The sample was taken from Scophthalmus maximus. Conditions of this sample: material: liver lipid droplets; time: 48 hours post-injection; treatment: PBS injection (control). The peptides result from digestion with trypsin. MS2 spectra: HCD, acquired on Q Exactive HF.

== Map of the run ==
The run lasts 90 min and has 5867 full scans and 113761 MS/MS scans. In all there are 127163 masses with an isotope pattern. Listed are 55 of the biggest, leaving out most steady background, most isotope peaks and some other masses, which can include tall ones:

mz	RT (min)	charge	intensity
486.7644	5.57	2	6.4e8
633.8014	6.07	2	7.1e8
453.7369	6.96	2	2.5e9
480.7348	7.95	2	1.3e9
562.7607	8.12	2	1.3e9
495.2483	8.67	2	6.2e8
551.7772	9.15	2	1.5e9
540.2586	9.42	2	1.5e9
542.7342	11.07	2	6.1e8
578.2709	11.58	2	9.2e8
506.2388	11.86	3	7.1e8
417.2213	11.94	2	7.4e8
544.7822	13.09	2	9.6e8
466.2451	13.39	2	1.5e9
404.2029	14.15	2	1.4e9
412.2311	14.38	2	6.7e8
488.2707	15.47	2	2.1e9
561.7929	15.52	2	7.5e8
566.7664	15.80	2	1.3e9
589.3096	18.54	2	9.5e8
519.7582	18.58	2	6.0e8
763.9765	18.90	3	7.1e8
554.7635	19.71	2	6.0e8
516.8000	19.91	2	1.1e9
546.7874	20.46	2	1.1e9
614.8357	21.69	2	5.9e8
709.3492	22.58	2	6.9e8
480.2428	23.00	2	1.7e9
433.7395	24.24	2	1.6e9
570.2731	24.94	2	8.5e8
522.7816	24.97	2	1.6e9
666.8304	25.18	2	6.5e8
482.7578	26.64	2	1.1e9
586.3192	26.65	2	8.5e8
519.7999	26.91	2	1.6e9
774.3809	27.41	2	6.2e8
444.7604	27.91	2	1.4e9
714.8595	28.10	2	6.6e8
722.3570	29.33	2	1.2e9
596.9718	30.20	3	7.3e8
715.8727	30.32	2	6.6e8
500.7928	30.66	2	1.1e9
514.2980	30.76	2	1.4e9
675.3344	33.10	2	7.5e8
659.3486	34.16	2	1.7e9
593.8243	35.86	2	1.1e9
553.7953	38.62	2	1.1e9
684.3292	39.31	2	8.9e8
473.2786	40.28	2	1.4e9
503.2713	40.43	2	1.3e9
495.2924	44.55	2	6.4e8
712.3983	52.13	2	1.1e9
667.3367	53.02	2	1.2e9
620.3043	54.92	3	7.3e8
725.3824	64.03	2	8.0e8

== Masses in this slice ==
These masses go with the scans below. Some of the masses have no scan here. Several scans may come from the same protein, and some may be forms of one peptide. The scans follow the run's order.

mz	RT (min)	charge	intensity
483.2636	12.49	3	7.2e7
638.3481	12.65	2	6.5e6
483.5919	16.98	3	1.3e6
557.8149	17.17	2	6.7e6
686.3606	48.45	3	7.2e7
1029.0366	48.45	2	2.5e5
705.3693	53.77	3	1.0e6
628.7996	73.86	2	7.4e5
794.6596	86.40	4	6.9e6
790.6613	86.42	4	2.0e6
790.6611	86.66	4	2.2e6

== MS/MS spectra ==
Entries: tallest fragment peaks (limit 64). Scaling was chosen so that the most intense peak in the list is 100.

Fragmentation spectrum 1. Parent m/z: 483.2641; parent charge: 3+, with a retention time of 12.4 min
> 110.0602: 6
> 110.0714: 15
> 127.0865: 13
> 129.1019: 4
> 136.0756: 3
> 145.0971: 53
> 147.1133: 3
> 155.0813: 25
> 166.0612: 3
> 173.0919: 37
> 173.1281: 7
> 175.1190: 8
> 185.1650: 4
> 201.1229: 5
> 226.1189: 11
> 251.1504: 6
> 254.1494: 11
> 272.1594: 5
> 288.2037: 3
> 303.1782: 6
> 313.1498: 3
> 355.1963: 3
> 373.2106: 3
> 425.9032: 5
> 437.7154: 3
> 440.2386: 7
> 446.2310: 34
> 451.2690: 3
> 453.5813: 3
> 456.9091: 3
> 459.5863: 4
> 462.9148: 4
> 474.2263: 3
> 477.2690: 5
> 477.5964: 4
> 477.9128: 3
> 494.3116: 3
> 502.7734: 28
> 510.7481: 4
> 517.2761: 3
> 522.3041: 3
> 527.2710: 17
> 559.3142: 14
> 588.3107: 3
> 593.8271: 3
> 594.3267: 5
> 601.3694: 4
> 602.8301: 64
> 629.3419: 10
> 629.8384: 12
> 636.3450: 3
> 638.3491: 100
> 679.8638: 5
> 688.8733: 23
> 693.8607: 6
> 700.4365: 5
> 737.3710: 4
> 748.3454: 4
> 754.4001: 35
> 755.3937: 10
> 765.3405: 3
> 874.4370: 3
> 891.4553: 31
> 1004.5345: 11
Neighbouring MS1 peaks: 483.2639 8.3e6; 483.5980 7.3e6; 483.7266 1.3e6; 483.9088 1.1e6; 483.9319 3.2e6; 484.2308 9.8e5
Possible peptides: {"ATASILHNLSHQR": "99%"}
Protein: Uncharacterized protein (F2P81_010614, A0A6A4T140)
Explained peaks: immonium H 110.07 | a2 145.10 | b2-18 155.08 | b2 173.09 | int(SI-28) 173.13 | y1 175.12 | int(SI) 201.12 | b3-18 226.12 | int(LH) 251.15 | int(ASI-18) 254.15 | int(ASI) 272.16 | y2 303.18 | b4-18 313.15 | int(TASI) 373.21 | y11^3+ 425.90 | y7-17^2+ 437.72 | y3 440.24 | y7^2+ 446.23 | int(SILH) 451.27 | y12^3+ 459.59 | y8^2+ 502.77 | y4 527.27 | y9^2+ 559.31 | y10-18^2+ 593.83 | y10-18^2+ iso1 594.33 | y10^2+ 602.83 | y11-18^2+ 629.34 | y11-17^2+ 629.84 | y11^2+ 638.35 | y12-18^2+ 679.86 | y12^2+ 688.87 | y6-17 737.37 | y6 754.40 | y7 891.46 | y8 1004.53

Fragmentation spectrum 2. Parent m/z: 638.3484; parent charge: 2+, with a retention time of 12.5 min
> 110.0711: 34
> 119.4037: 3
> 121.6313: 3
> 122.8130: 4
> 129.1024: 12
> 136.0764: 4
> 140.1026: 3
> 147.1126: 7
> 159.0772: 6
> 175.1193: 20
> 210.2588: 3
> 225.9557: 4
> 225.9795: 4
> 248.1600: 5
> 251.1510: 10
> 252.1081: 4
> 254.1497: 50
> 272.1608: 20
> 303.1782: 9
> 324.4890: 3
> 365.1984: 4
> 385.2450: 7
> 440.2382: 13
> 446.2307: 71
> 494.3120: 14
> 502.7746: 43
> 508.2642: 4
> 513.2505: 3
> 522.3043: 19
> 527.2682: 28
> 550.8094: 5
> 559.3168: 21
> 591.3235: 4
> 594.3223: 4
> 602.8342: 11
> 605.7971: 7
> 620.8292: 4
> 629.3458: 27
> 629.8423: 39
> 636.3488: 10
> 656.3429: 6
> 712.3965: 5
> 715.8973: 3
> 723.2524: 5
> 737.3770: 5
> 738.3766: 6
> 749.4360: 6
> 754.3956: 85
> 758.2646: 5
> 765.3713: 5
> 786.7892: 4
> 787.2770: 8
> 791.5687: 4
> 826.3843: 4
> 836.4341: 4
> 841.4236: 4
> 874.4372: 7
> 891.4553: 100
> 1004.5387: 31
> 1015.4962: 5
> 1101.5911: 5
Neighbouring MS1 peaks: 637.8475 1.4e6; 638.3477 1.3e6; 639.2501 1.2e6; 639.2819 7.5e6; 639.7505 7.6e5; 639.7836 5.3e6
Relative to scan 1, the neutral mass is about 172.09 Da lighter. Recurring here: that scan's y4, y6, y7, y7^2+, y8, y8^2+, y9^2+ and y10^2+.
Possible peptides: {"ASILHNLSHQR": "99%"}
Protein: Uncharacterized protein (F2P81_010614, A0A6A4T140)
Explained peaks: immonium H 110.07 | b2 159.08 | y1 175.12 | int(LH) 251.15 | int(HN) 252.11 | b3-18 254.15 | b3 272.16 | y2 303.18 | b4 385.25 | y3 440.24 | y7^2+ 446.23 | a5 494.31 | y8^2+ 502.77 | b5 522.30 | y4 527.27 | y9-17^2+ 550.81 | y9^2+ 559.32 | y10-17^2+ 594.32 | y10^2+ 602.83 | precursor-18^2+ 629.35 | precursor-17^2+ 629.84 | b6 636.35 | y6-17 737.38 | b7 749.44 | y6 754.40 | y7-17 874.44 | y7 891.46 | y8 1004.54 | b10 1101.59

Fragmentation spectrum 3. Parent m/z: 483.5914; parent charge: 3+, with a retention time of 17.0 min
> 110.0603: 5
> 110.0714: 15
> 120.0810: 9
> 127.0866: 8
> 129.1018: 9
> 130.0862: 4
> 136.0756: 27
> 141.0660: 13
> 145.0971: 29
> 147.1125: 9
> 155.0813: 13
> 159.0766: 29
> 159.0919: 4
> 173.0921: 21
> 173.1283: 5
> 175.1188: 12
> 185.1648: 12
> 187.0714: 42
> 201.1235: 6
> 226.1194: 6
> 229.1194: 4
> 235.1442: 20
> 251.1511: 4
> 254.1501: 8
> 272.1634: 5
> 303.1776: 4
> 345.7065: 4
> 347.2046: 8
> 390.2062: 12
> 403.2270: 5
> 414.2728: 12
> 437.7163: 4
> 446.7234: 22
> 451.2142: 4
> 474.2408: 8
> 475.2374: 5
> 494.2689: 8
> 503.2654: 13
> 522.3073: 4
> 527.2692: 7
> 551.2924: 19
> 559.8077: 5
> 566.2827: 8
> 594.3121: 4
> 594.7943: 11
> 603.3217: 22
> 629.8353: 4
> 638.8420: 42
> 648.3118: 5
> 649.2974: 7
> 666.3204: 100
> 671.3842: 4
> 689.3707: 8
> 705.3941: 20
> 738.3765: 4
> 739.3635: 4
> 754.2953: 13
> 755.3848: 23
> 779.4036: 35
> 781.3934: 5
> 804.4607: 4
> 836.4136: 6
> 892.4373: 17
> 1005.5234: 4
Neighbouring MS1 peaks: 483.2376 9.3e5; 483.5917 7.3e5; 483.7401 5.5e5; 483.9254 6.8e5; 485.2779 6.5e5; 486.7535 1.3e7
Relative to scan 1, this peptide measures about 0.98 Da heavier. Shared peaks include that scan's b2, y1, y2 and y4. Moved by the same mass, divided by the ion's charge: that scan's y6 to 755.38, y7 to 892.44, y7^2+ to 446.72, y8 to 1005.52, y8^2+ to 503.27.
Possible peptides: {"ATASILHN[+0.9840]LSHQR": "98%"}
Protein: Uncharacterized protein (F2P81_010614, A0A6A4T140)
Explained peaks: immonium H 110.07 | a2 145.10 | b2-18 155.08 | b2 173.09 | y1 175.12 | b3-18 226.12 | y2 303.18 | y7-18^2+ 437.72 | y7^2+ 446.72 | y8^2+ 503.27 | y4 527.27 | y9-17^2+ 551.29 | y9^2+ 559.81 | y10-18^2+ 594.31 | y10^2+ 603.32 | y11-18^2+ 629.84 | y11^2+ 638.84 | y12^2+ 689.37 | y6 755.38 | y7 892.44 | y8 1005.52

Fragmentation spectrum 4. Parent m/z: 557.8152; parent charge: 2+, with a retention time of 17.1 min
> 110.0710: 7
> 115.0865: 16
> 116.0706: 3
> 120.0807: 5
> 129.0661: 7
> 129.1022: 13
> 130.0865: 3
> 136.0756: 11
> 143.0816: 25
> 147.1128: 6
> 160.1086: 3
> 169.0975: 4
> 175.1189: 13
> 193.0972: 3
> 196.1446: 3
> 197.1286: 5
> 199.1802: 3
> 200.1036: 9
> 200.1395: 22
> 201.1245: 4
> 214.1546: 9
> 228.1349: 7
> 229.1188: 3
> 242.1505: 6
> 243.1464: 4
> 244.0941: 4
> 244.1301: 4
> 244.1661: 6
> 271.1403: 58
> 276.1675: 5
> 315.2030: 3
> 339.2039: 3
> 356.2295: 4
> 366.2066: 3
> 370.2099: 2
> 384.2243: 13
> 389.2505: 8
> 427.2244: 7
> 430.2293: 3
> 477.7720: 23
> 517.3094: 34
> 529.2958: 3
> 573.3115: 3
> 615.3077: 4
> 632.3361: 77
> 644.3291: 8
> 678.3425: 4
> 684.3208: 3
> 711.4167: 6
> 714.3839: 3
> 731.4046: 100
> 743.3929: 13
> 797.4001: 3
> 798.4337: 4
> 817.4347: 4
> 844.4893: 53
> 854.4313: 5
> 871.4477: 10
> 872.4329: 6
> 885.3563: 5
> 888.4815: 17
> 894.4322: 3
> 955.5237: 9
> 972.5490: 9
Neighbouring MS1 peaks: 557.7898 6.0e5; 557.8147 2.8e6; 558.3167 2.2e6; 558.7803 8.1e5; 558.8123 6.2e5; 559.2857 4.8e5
Possible peptides: {"AAQIVN[+0.9840]QLTR": "99%"}
Protein: Uncharacterized protein (F2P81_010614, A0A6A4T140)
Explained peaks: a2 115.09 | b2 143.08 | y1 175.12 | int(AQ) 200.10 | int(QI-28) 214.15 | int(QI) 242.15 | a3 243.15 | int(N[+0.9840]Q) 244.09 | b3 271.14 | y2 276.17 | a4 356.23 | y6^2+ 366.21 | b4 384.22 | y3 389.25 | y8-18^2+ 477.77 | y4 517.31 | y5-17 615.31 | y5 632.34 | y6-17 714.38 | y6 731.40 | y7 844.49 | y8-17 955.52 | y8 972.55

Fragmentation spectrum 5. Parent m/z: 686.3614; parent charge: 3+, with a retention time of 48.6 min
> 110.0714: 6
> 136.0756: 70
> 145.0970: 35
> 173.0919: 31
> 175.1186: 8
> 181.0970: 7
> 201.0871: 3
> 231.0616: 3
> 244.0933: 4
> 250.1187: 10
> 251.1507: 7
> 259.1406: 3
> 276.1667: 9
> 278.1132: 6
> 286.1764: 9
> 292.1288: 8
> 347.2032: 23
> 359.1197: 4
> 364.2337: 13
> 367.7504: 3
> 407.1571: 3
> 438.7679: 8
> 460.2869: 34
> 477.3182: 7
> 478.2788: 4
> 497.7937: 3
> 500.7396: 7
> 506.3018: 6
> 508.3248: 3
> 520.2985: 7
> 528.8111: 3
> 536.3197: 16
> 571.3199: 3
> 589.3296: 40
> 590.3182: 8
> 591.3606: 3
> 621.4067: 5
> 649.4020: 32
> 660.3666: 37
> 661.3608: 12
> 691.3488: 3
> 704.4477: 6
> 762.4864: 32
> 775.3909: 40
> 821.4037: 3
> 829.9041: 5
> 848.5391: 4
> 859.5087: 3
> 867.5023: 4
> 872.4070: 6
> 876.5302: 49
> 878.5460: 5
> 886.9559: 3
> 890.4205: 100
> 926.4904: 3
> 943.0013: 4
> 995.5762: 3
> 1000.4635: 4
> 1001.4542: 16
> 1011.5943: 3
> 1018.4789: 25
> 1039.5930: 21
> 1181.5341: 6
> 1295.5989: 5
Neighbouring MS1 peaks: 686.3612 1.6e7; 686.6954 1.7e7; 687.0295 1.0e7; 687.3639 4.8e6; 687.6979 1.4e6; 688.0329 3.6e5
Possible peptides: {"TAIIHLINYQDDAELATR": "99%"}
Protein: Uncharacterized protein (F2P81_010614, A0A6A4T140)
Explained peaks: immonium H 110.07 | immonium Y 136.08 | a2 145.10 | b2 173.09 | y1 175.12 | int(AE) 201.09 | int(DD) 231.06 | int(QD) 244.09 | int(NY-28) 250.12 | int(IH) 251.15 | y2-17 259.14 | y2 276.17 | int(NY) 278.11 | b3 286.18 | int(YQ) 292.13 | y3 347.20 | int(QDD) 359.12 | int(IIH) 364.23 | int(YQD) 407.16 | b8^2+ 438.77 | y4 460.29 | int(IIHL) 477.32 | int(HLIN) 478.28 | y9-18^2+ 500.74 | a5 508.32 | b9^2+ 520.30 | b5 536.32 | y5-18 571.32 | y5 589.33 | a6 621.41 | b6 649.40 | y6 660.37 | b7 762.49 | y7 775.39 | y14-17^2+ 821.40 | y14^2+ 829.90 | a8 848.54 | b8-17 859.51 | y8-18 872.41 | b8 876.53 | y8 890.42 | y16^2+ 943.00 | y9-18 1000.46 | y9-17 1001.45 | a9 1011.59 | y9 1018.48 | b9 1039.59 | y10 1181.53

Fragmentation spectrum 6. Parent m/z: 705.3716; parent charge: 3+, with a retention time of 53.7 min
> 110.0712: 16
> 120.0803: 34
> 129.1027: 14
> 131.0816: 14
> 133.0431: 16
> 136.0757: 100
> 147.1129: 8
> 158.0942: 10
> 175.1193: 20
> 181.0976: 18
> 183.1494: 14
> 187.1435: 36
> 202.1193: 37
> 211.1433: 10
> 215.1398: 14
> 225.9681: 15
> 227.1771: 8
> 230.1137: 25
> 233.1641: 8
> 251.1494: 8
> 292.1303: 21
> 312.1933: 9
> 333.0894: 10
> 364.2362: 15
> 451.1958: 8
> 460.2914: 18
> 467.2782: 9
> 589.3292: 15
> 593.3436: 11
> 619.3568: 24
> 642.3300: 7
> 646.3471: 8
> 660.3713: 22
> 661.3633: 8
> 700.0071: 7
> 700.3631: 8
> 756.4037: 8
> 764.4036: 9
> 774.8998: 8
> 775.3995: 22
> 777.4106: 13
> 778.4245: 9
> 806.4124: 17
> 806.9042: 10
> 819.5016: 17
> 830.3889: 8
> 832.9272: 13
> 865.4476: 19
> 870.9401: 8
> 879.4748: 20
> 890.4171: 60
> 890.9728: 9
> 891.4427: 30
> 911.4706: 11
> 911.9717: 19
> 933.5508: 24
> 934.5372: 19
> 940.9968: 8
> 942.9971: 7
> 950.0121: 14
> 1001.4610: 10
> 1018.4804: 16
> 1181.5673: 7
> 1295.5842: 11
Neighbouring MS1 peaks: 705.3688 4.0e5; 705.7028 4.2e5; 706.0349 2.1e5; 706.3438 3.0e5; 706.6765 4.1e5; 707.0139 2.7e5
Compared with scan 5, this peptide measures about 57.03 Da heavier. Recurring here: that scan's y1, y4, y5, y6, y7, y8, y9 and y16^2+. Moved by the same mass, divided by the ion's charge: scan 5's b5 to 593.34, b7 to 819.50, b8 to 933.55, b8^2+ to 467.28.
Possible peptides: {"[+57.0215]-TAIIHLINYQDDAELATR": "55%"}
Protein: Uncharacterized protein (F2P81_010614, A0A6A4T140), if the peptide is right
Explained peaks: immonium H 110.07 | a1 131.08 | immonium Y 136.08 | y1-17 158.09 | y1 175.12 | a2 202.12 | int(II) 227.18 | b2 230.11 | int(IH) 251.15 | int(YQ) 292.13 | int(IIH) 364.24 | y4 460.29 | b8^2+ 467.28 | y5 589.33 | b5 593.34 | y6 660.37 | y7 775.40 | b7 819.50 | y8 890.42 | b16-17^2+ 911.47 | b16-17^2+ iso1 911.97 | b8 933.55 | y16^2+ 943.00 | y9-17 1001.46 | y9 1018.48 | y11 1295.58

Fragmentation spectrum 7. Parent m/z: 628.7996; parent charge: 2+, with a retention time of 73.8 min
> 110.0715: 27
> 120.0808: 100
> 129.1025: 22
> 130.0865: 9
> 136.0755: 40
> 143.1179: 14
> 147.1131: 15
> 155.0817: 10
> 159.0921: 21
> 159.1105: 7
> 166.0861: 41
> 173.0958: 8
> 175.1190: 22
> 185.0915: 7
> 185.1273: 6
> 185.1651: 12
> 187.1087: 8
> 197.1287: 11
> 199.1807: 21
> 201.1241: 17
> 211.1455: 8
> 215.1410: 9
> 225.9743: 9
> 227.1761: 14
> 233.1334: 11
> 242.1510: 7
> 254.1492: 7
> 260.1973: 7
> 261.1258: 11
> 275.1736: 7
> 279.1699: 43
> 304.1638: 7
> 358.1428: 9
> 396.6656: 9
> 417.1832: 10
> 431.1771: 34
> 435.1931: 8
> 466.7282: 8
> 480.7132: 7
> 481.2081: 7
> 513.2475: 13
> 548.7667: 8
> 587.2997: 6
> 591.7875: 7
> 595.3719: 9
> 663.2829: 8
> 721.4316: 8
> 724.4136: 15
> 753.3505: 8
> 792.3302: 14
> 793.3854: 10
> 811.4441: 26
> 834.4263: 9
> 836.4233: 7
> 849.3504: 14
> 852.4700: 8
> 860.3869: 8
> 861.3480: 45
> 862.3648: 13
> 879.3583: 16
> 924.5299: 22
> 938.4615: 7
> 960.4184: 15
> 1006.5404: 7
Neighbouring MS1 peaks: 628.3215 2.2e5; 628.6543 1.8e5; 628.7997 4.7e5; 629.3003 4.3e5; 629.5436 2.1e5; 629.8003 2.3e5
Possible peptides: {"M[+15.9949]LSSPMESVLF": "99%"}
Protein: Uncharacterized protein (F2P81_010614, A0A6A4T140)
Explained peaks: immonium F 120.08 | y1 166.09 | b2-64 197.13 | a2 233.13 | b2 261.13 | y2 279.17 | int(PME) 358.14 | b4-18 417.18 | b4 435.19 | b6 663.28 | b7 792.33 | b8-18 861.35 | b8 879.36 | b9-18 960.42

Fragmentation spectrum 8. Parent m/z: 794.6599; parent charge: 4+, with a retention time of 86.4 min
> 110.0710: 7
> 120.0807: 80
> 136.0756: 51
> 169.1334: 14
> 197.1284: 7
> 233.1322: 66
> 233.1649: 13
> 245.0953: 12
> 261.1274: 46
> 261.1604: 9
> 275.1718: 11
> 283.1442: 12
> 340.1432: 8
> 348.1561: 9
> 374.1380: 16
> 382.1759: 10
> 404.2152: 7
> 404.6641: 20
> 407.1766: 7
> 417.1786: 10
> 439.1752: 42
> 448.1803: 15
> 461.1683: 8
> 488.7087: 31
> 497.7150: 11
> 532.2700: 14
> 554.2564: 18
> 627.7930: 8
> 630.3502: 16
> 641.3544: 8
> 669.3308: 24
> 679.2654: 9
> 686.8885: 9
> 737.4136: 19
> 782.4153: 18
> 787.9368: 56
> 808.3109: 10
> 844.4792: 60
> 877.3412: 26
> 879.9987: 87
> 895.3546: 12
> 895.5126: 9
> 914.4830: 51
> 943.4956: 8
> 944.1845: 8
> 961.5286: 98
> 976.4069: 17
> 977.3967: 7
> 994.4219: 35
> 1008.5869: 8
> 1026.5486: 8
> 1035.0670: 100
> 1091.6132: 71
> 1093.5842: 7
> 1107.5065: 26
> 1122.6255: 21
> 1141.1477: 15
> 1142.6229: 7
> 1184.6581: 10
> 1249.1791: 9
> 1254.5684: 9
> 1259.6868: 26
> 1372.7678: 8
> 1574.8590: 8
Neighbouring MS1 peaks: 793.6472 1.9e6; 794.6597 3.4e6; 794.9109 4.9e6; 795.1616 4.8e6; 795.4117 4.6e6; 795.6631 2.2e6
Possible peptides: {"M[+15.9949]LSSPM[+15.9949]ESVLFYAITTLHNLLLHQEGAK": "99%"}
Protein: Uncharacterized protein (F2P81_010614, A0A6A4T140)
Explained peaks: immonium H 110.07 | immonium F 120.08 | immonium Y 136.08 | b2-64 197.13 | a2 233.13 | int(LF-28) 233.16 | int(PM[+15.9949]) 245.10 | b2 261.13 | int(LF) 261.16 | y3 275.17 | b3 348.16 | int(PM[+15.9949]E) 374.14 | int(FYA) 382.18 | y4 404.22 | b4-18 417.18 | int(SPM[+15.9949]E) 461.17 | y5 532.27 | y11^2+ 630.35 | y17^3+ 641.35 | y6 669.33 | y12^2+ 686.89 | y13^2+ 737.41 | y7 782.42 | y14^2+ 787.94 | y15^2+ 844.48 | b8-18 877.34 | y16^2+ 880.00 | b8 895.35 | y24^3+ 914.48 | y25^3+ 943.50 | y17^2+ 961.53 | b9-18 976.41 | b9 994.42 | y9 1008.59 | y18-17^2+ 1026.55 | y18^2+ 1035.07 | y19^2+ 1091.61 | b10 1107.51 | y10 1122.63 | y20^2+ 1141.15 | y21^2+ 1184.66 | y22^2+ 1249.18 | b11 1254.57 | y11 1259.69 | y12 1372.77 | y14 1574.86

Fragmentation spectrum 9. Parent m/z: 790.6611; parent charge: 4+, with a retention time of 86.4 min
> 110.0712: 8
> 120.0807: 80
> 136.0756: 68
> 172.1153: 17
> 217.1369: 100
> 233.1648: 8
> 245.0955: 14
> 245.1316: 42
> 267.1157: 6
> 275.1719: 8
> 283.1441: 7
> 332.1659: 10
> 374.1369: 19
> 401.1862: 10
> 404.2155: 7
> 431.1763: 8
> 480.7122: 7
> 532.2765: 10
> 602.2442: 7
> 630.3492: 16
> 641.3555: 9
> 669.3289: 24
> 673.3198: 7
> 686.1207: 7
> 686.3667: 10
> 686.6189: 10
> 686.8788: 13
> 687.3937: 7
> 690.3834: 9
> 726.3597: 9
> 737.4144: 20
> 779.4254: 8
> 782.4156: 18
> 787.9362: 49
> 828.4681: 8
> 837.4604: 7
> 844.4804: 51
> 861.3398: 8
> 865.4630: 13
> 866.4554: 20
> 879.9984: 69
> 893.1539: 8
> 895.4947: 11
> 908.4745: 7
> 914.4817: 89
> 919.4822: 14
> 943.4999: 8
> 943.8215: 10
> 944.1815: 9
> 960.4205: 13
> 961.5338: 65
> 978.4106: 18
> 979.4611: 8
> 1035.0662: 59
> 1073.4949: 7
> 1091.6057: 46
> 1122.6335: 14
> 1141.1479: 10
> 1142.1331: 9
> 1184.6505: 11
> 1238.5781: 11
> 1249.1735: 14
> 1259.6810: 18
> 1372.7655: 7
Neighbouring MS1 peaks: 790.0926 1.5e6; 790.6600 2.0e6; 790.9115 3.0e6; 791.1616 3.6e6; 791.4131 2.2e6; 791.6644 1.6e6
Compared with scan 8, this peptide measures about 16.00 Da lighter. The peaks in common include scan 8's y17^3+, y18^2+, y19^2+, y20^2+, y21^2+, y22^2+, y24^3+ and y25^3+. Shifted by that mass: that scan's b2 to 245.13, b3 to 332.17, b9 to 978.41, b11 to 1238.58.
Possible peptides: {"MLSSPM[+15.9949]ESVLFYAITTLHNLLLHQEGAK": "99%"}
Protein: Uncharacterized protein (F2P81_010614, A0A6A4T140)
Explained peaks: immonium H 110.07 | immonium F 120.08 | immonium Y 136.08 | a2 217.14 | int(PM[+15.9949]) 245.10 | b2 245.13 | y3 275.17 | b3 332.17 | int(PM[+15.9949]E) 374.14 | b4-18 401.19 | y4 404.22 | y5 532.28 | y11^2+ 630.35 | y17^3+ 641.36 | y6 669.33 | int(PM[+15.9949]ESVL) 673.32 | y12^2+ 686.88 | y18^3+ 690.38 | y13^2+ 737.41 | y14-17^2+ 779.43 | y7 782.42 | y14^2+ 787.94 | y15^2+ 844.48 | b8-18 861.34 | y16^2+ 880.00 | y8 895.49 | y24^3+ 914.48 | b24^3+ 919.48 | y25^3+ 943.50 | b9-18 960.42 | y17^2+ 961.53 | b9 978.41 | y18^2+ 1035.07 | b10-18 1073.49 | y19^2+ 1091.61 | y10 1122.63 | y20^2+ 1141.15 | y21^2+ 1184.65 | b11 1238.58 | y22^2+ 1249.17 | y11 1259.68 | y12 1372.77

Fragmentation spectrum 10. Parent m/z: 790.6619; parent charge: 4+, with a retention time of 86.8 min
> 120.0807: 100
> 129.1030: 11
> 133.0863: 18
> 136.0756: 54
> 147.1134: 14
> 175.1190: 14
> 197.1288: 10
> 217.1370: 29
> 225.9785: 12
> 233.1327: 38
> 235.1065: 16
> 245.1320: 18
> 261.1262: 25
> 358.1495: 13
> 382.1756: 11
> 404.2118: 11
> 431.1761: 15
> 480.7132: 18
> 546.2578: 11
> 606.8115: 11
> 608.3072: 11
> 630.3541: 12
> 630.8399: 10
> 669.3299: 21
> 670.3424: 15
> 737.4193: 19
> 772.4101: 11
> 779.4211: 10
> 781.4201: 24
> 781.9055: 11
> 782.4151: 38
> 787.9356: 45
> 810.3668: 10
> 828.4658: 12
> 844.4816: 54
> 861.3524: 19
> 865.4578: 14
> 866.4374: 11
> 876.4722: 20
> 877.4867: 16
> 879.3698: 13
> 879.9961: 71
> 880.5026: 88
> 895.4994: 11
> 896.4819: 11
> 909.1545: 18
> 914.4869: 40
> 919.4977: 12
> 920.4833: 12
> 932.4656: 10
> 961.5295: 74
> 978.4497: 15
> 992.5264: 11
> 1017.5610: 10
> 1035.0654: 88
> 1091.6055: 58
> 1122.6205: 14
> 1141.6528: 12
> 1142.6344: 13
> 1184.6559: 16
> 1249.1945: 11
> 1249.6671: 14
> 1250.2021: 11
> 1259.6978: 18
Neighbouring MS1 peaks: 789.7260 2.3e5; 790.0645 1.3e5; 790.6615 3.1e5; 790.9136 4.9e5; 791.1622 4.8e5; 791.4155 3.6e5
Same precursor as scan 9 and at about the same time. A modification may sit on another residue here, which would move the fragments between the two sites. The peaks in common include scan 9's y14^2+, y15^2+, y16^2+, y17^2+, y18^2+, y19^2+, y21^2+ and y22^2+.
Possible peptides: {"M[+15.9949]LSSPMESVLFYAITTLHNLLLHQEGAK": "55%", "MLSSPM[+15.9949]ESVLFYAITTLHNLLLHQEGAK": "45%"}
The site of the modification is ambiguous.
Protein: Uncharacterized protein (F2P81_010614, A0A6A4T140)
Explained peaks (first sequence): immonium F 120.08 | y1-18 129.10 | immonium Y 136.08 | y1 147.11 | b2-64 197.13 | a2 233.13 | int(YA) 235.11 | b2 261.13 | int(FYA) 382.18 | y4 404.21 | y11^2+ 630.35 | y6 669.33 | y13^2+ 737.42 | y14-17^2+ 779.42 | y7 782.42 | y14^2+ 787.94 | y15^2+ 844.48 | b8-18 861.35 | y8-18 877.49 | b8 879.37 | y16^2+ 880.00 | y16^2+ iso1 880.50 | y8 895.50 | y24^3+ 909.15 | y17^2+ 961.53 | y18^2+ 1035.07 | y19^2+ 1091.61 | y10 1122.62 | y21^2+ 1184.66 | y22^2+ 1249.19 | y11 1259.70

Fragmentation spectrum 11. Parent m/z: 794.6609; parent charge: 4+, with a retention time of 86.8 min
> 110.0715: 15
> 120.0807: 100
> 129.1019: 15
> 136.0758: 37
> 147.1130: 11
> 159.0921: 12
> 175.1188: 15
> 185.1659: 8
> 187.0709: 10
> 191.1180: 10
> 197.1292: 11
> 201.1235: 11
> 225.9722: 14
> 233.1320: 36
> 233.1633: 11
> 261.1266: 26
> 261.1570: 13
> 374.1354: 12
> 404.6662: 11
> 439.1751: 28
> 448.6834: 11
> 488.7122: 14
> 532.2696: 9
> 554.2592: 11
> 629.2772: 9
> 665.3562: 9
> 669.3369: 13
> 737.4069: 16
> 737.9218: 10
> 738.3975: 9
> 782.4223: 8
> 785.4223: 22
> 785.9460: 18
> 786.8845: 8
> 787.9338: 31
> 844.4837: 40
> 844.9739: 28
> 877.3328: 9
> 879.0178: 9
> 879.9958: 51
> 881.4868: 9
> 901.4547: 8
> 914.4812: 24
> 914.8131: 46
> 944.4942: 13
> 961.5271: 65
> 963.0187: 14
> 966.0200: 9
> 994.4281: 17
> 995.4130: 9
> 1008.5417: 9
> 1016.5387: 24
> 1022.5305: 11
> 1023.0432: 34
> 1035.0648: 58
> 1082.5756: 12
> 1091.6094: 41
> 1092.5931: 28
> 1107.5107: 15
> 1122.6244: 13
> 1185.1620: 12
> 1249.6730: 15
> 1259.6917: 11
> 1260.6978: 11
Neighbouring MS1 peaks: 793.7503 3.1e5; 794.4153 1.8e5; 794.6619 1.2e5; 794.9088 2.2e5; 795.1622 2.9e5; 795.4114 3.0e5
The same precursor as scan 8 and at about the same time. The peaks in common include scan 8's y13^2+, y14^2+, y15^2+, y16^2+, y17^2+, y18^2+, y19^2+ and y24^3+.
Possible peptides: {"M[+15.9949]LSSPM[+15.9949]ESVLFYAITTLHNLLLHQEGAK": "99%"}
Protein: Uncharacterized protein (F2P81_010614, A0A6A4T140)
Explained peaks: immonium H 110.07 | immonium F 120.08 | y1-18 129.10 | immonium Y 136.08 | y1 147.11 | int(EG) 187.07 | b2-64 197.13 | y2-17 201.12 | a2 233.13 | b2 261.13 | int(PM[+15.9949]E) 374.14 | y5 532.27 | y6 669.34 | y13^2+ 737.41 | y7 782.42 | y14^2+ 787.93 | y15^2+ 844.48 | b8-18 877.33 | y16^2+ 880.00 | y24^3+ 914.48 | y24^3+ iso1 914.81 | y17^2+ 961.53 | b9 994.43 | y18^2+ 1035.06 | y19^2+ 1091.61 | b10 1107.51 | y10 1122.62 | y11 1259.69 | y11 iso1 1260.70

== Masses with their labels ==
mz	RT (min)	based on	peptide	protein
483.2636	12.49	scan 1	ATASILHNLSHQR	Uncharacterized protein (A0A6A4T140)
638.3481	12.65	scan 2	ASILHNLSHQR	Uncharacterized protein (A0A6A4T140)
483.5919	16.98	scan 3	ATASILHN[+0.9840]LSHQR	Uncharacterized protein (A0A6A4T140)
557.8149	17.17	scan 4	AAQIVN[+0.9840]QLTR	Uncharacterized protein (A0A6A4T140)
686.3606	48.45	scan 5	TAIIHLINYQDDAELATR	Uncharacterized protein (A0A6A4T140)
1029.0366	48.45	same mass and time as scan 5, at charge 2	TAIIHLINYQDDAELATR	Uncharacterized protein (A0A6A4T140)
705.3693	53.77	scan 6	[+57.0215]-TAIIHLINYQDDAELATR (uncertain)	Uncharacterized protein (A0A6A4T140), if the peptide is right
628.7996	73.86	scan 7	M[+15.9949]LSSPMESVLF	Uncharacterized protein (A0A6A4T140)
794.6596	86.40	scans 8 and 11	M[+15.9949]LSSPM[+15.9949]ESVLFYAITTLHNLLLHQEGAK	Uncharacterized protein (A0A6A4T140)
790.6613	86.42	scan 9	MLSSPM[+15.9949]ESVLFYAITTLHNLLLHQEGAK	Uncharacterized protein (A0A6A4T140)
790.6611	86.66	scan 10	M[+15.9949]LSSPMESVLFYAITTLHNLLLHQEGAK (site uncertain)	Uncharacterized protein (A0A6A4T140)

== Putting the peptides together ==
- Scans 1, 2, 3, 4, 5, 7, 8, 9, 10 and 11: 6 peptides of Uncharacterized protein (F2P81_010614, A0A6A4T140). These scans cover residues 112-129, 149-158, 191-203 and 221-248 of its 708 residues. Scan 6 may belong here too.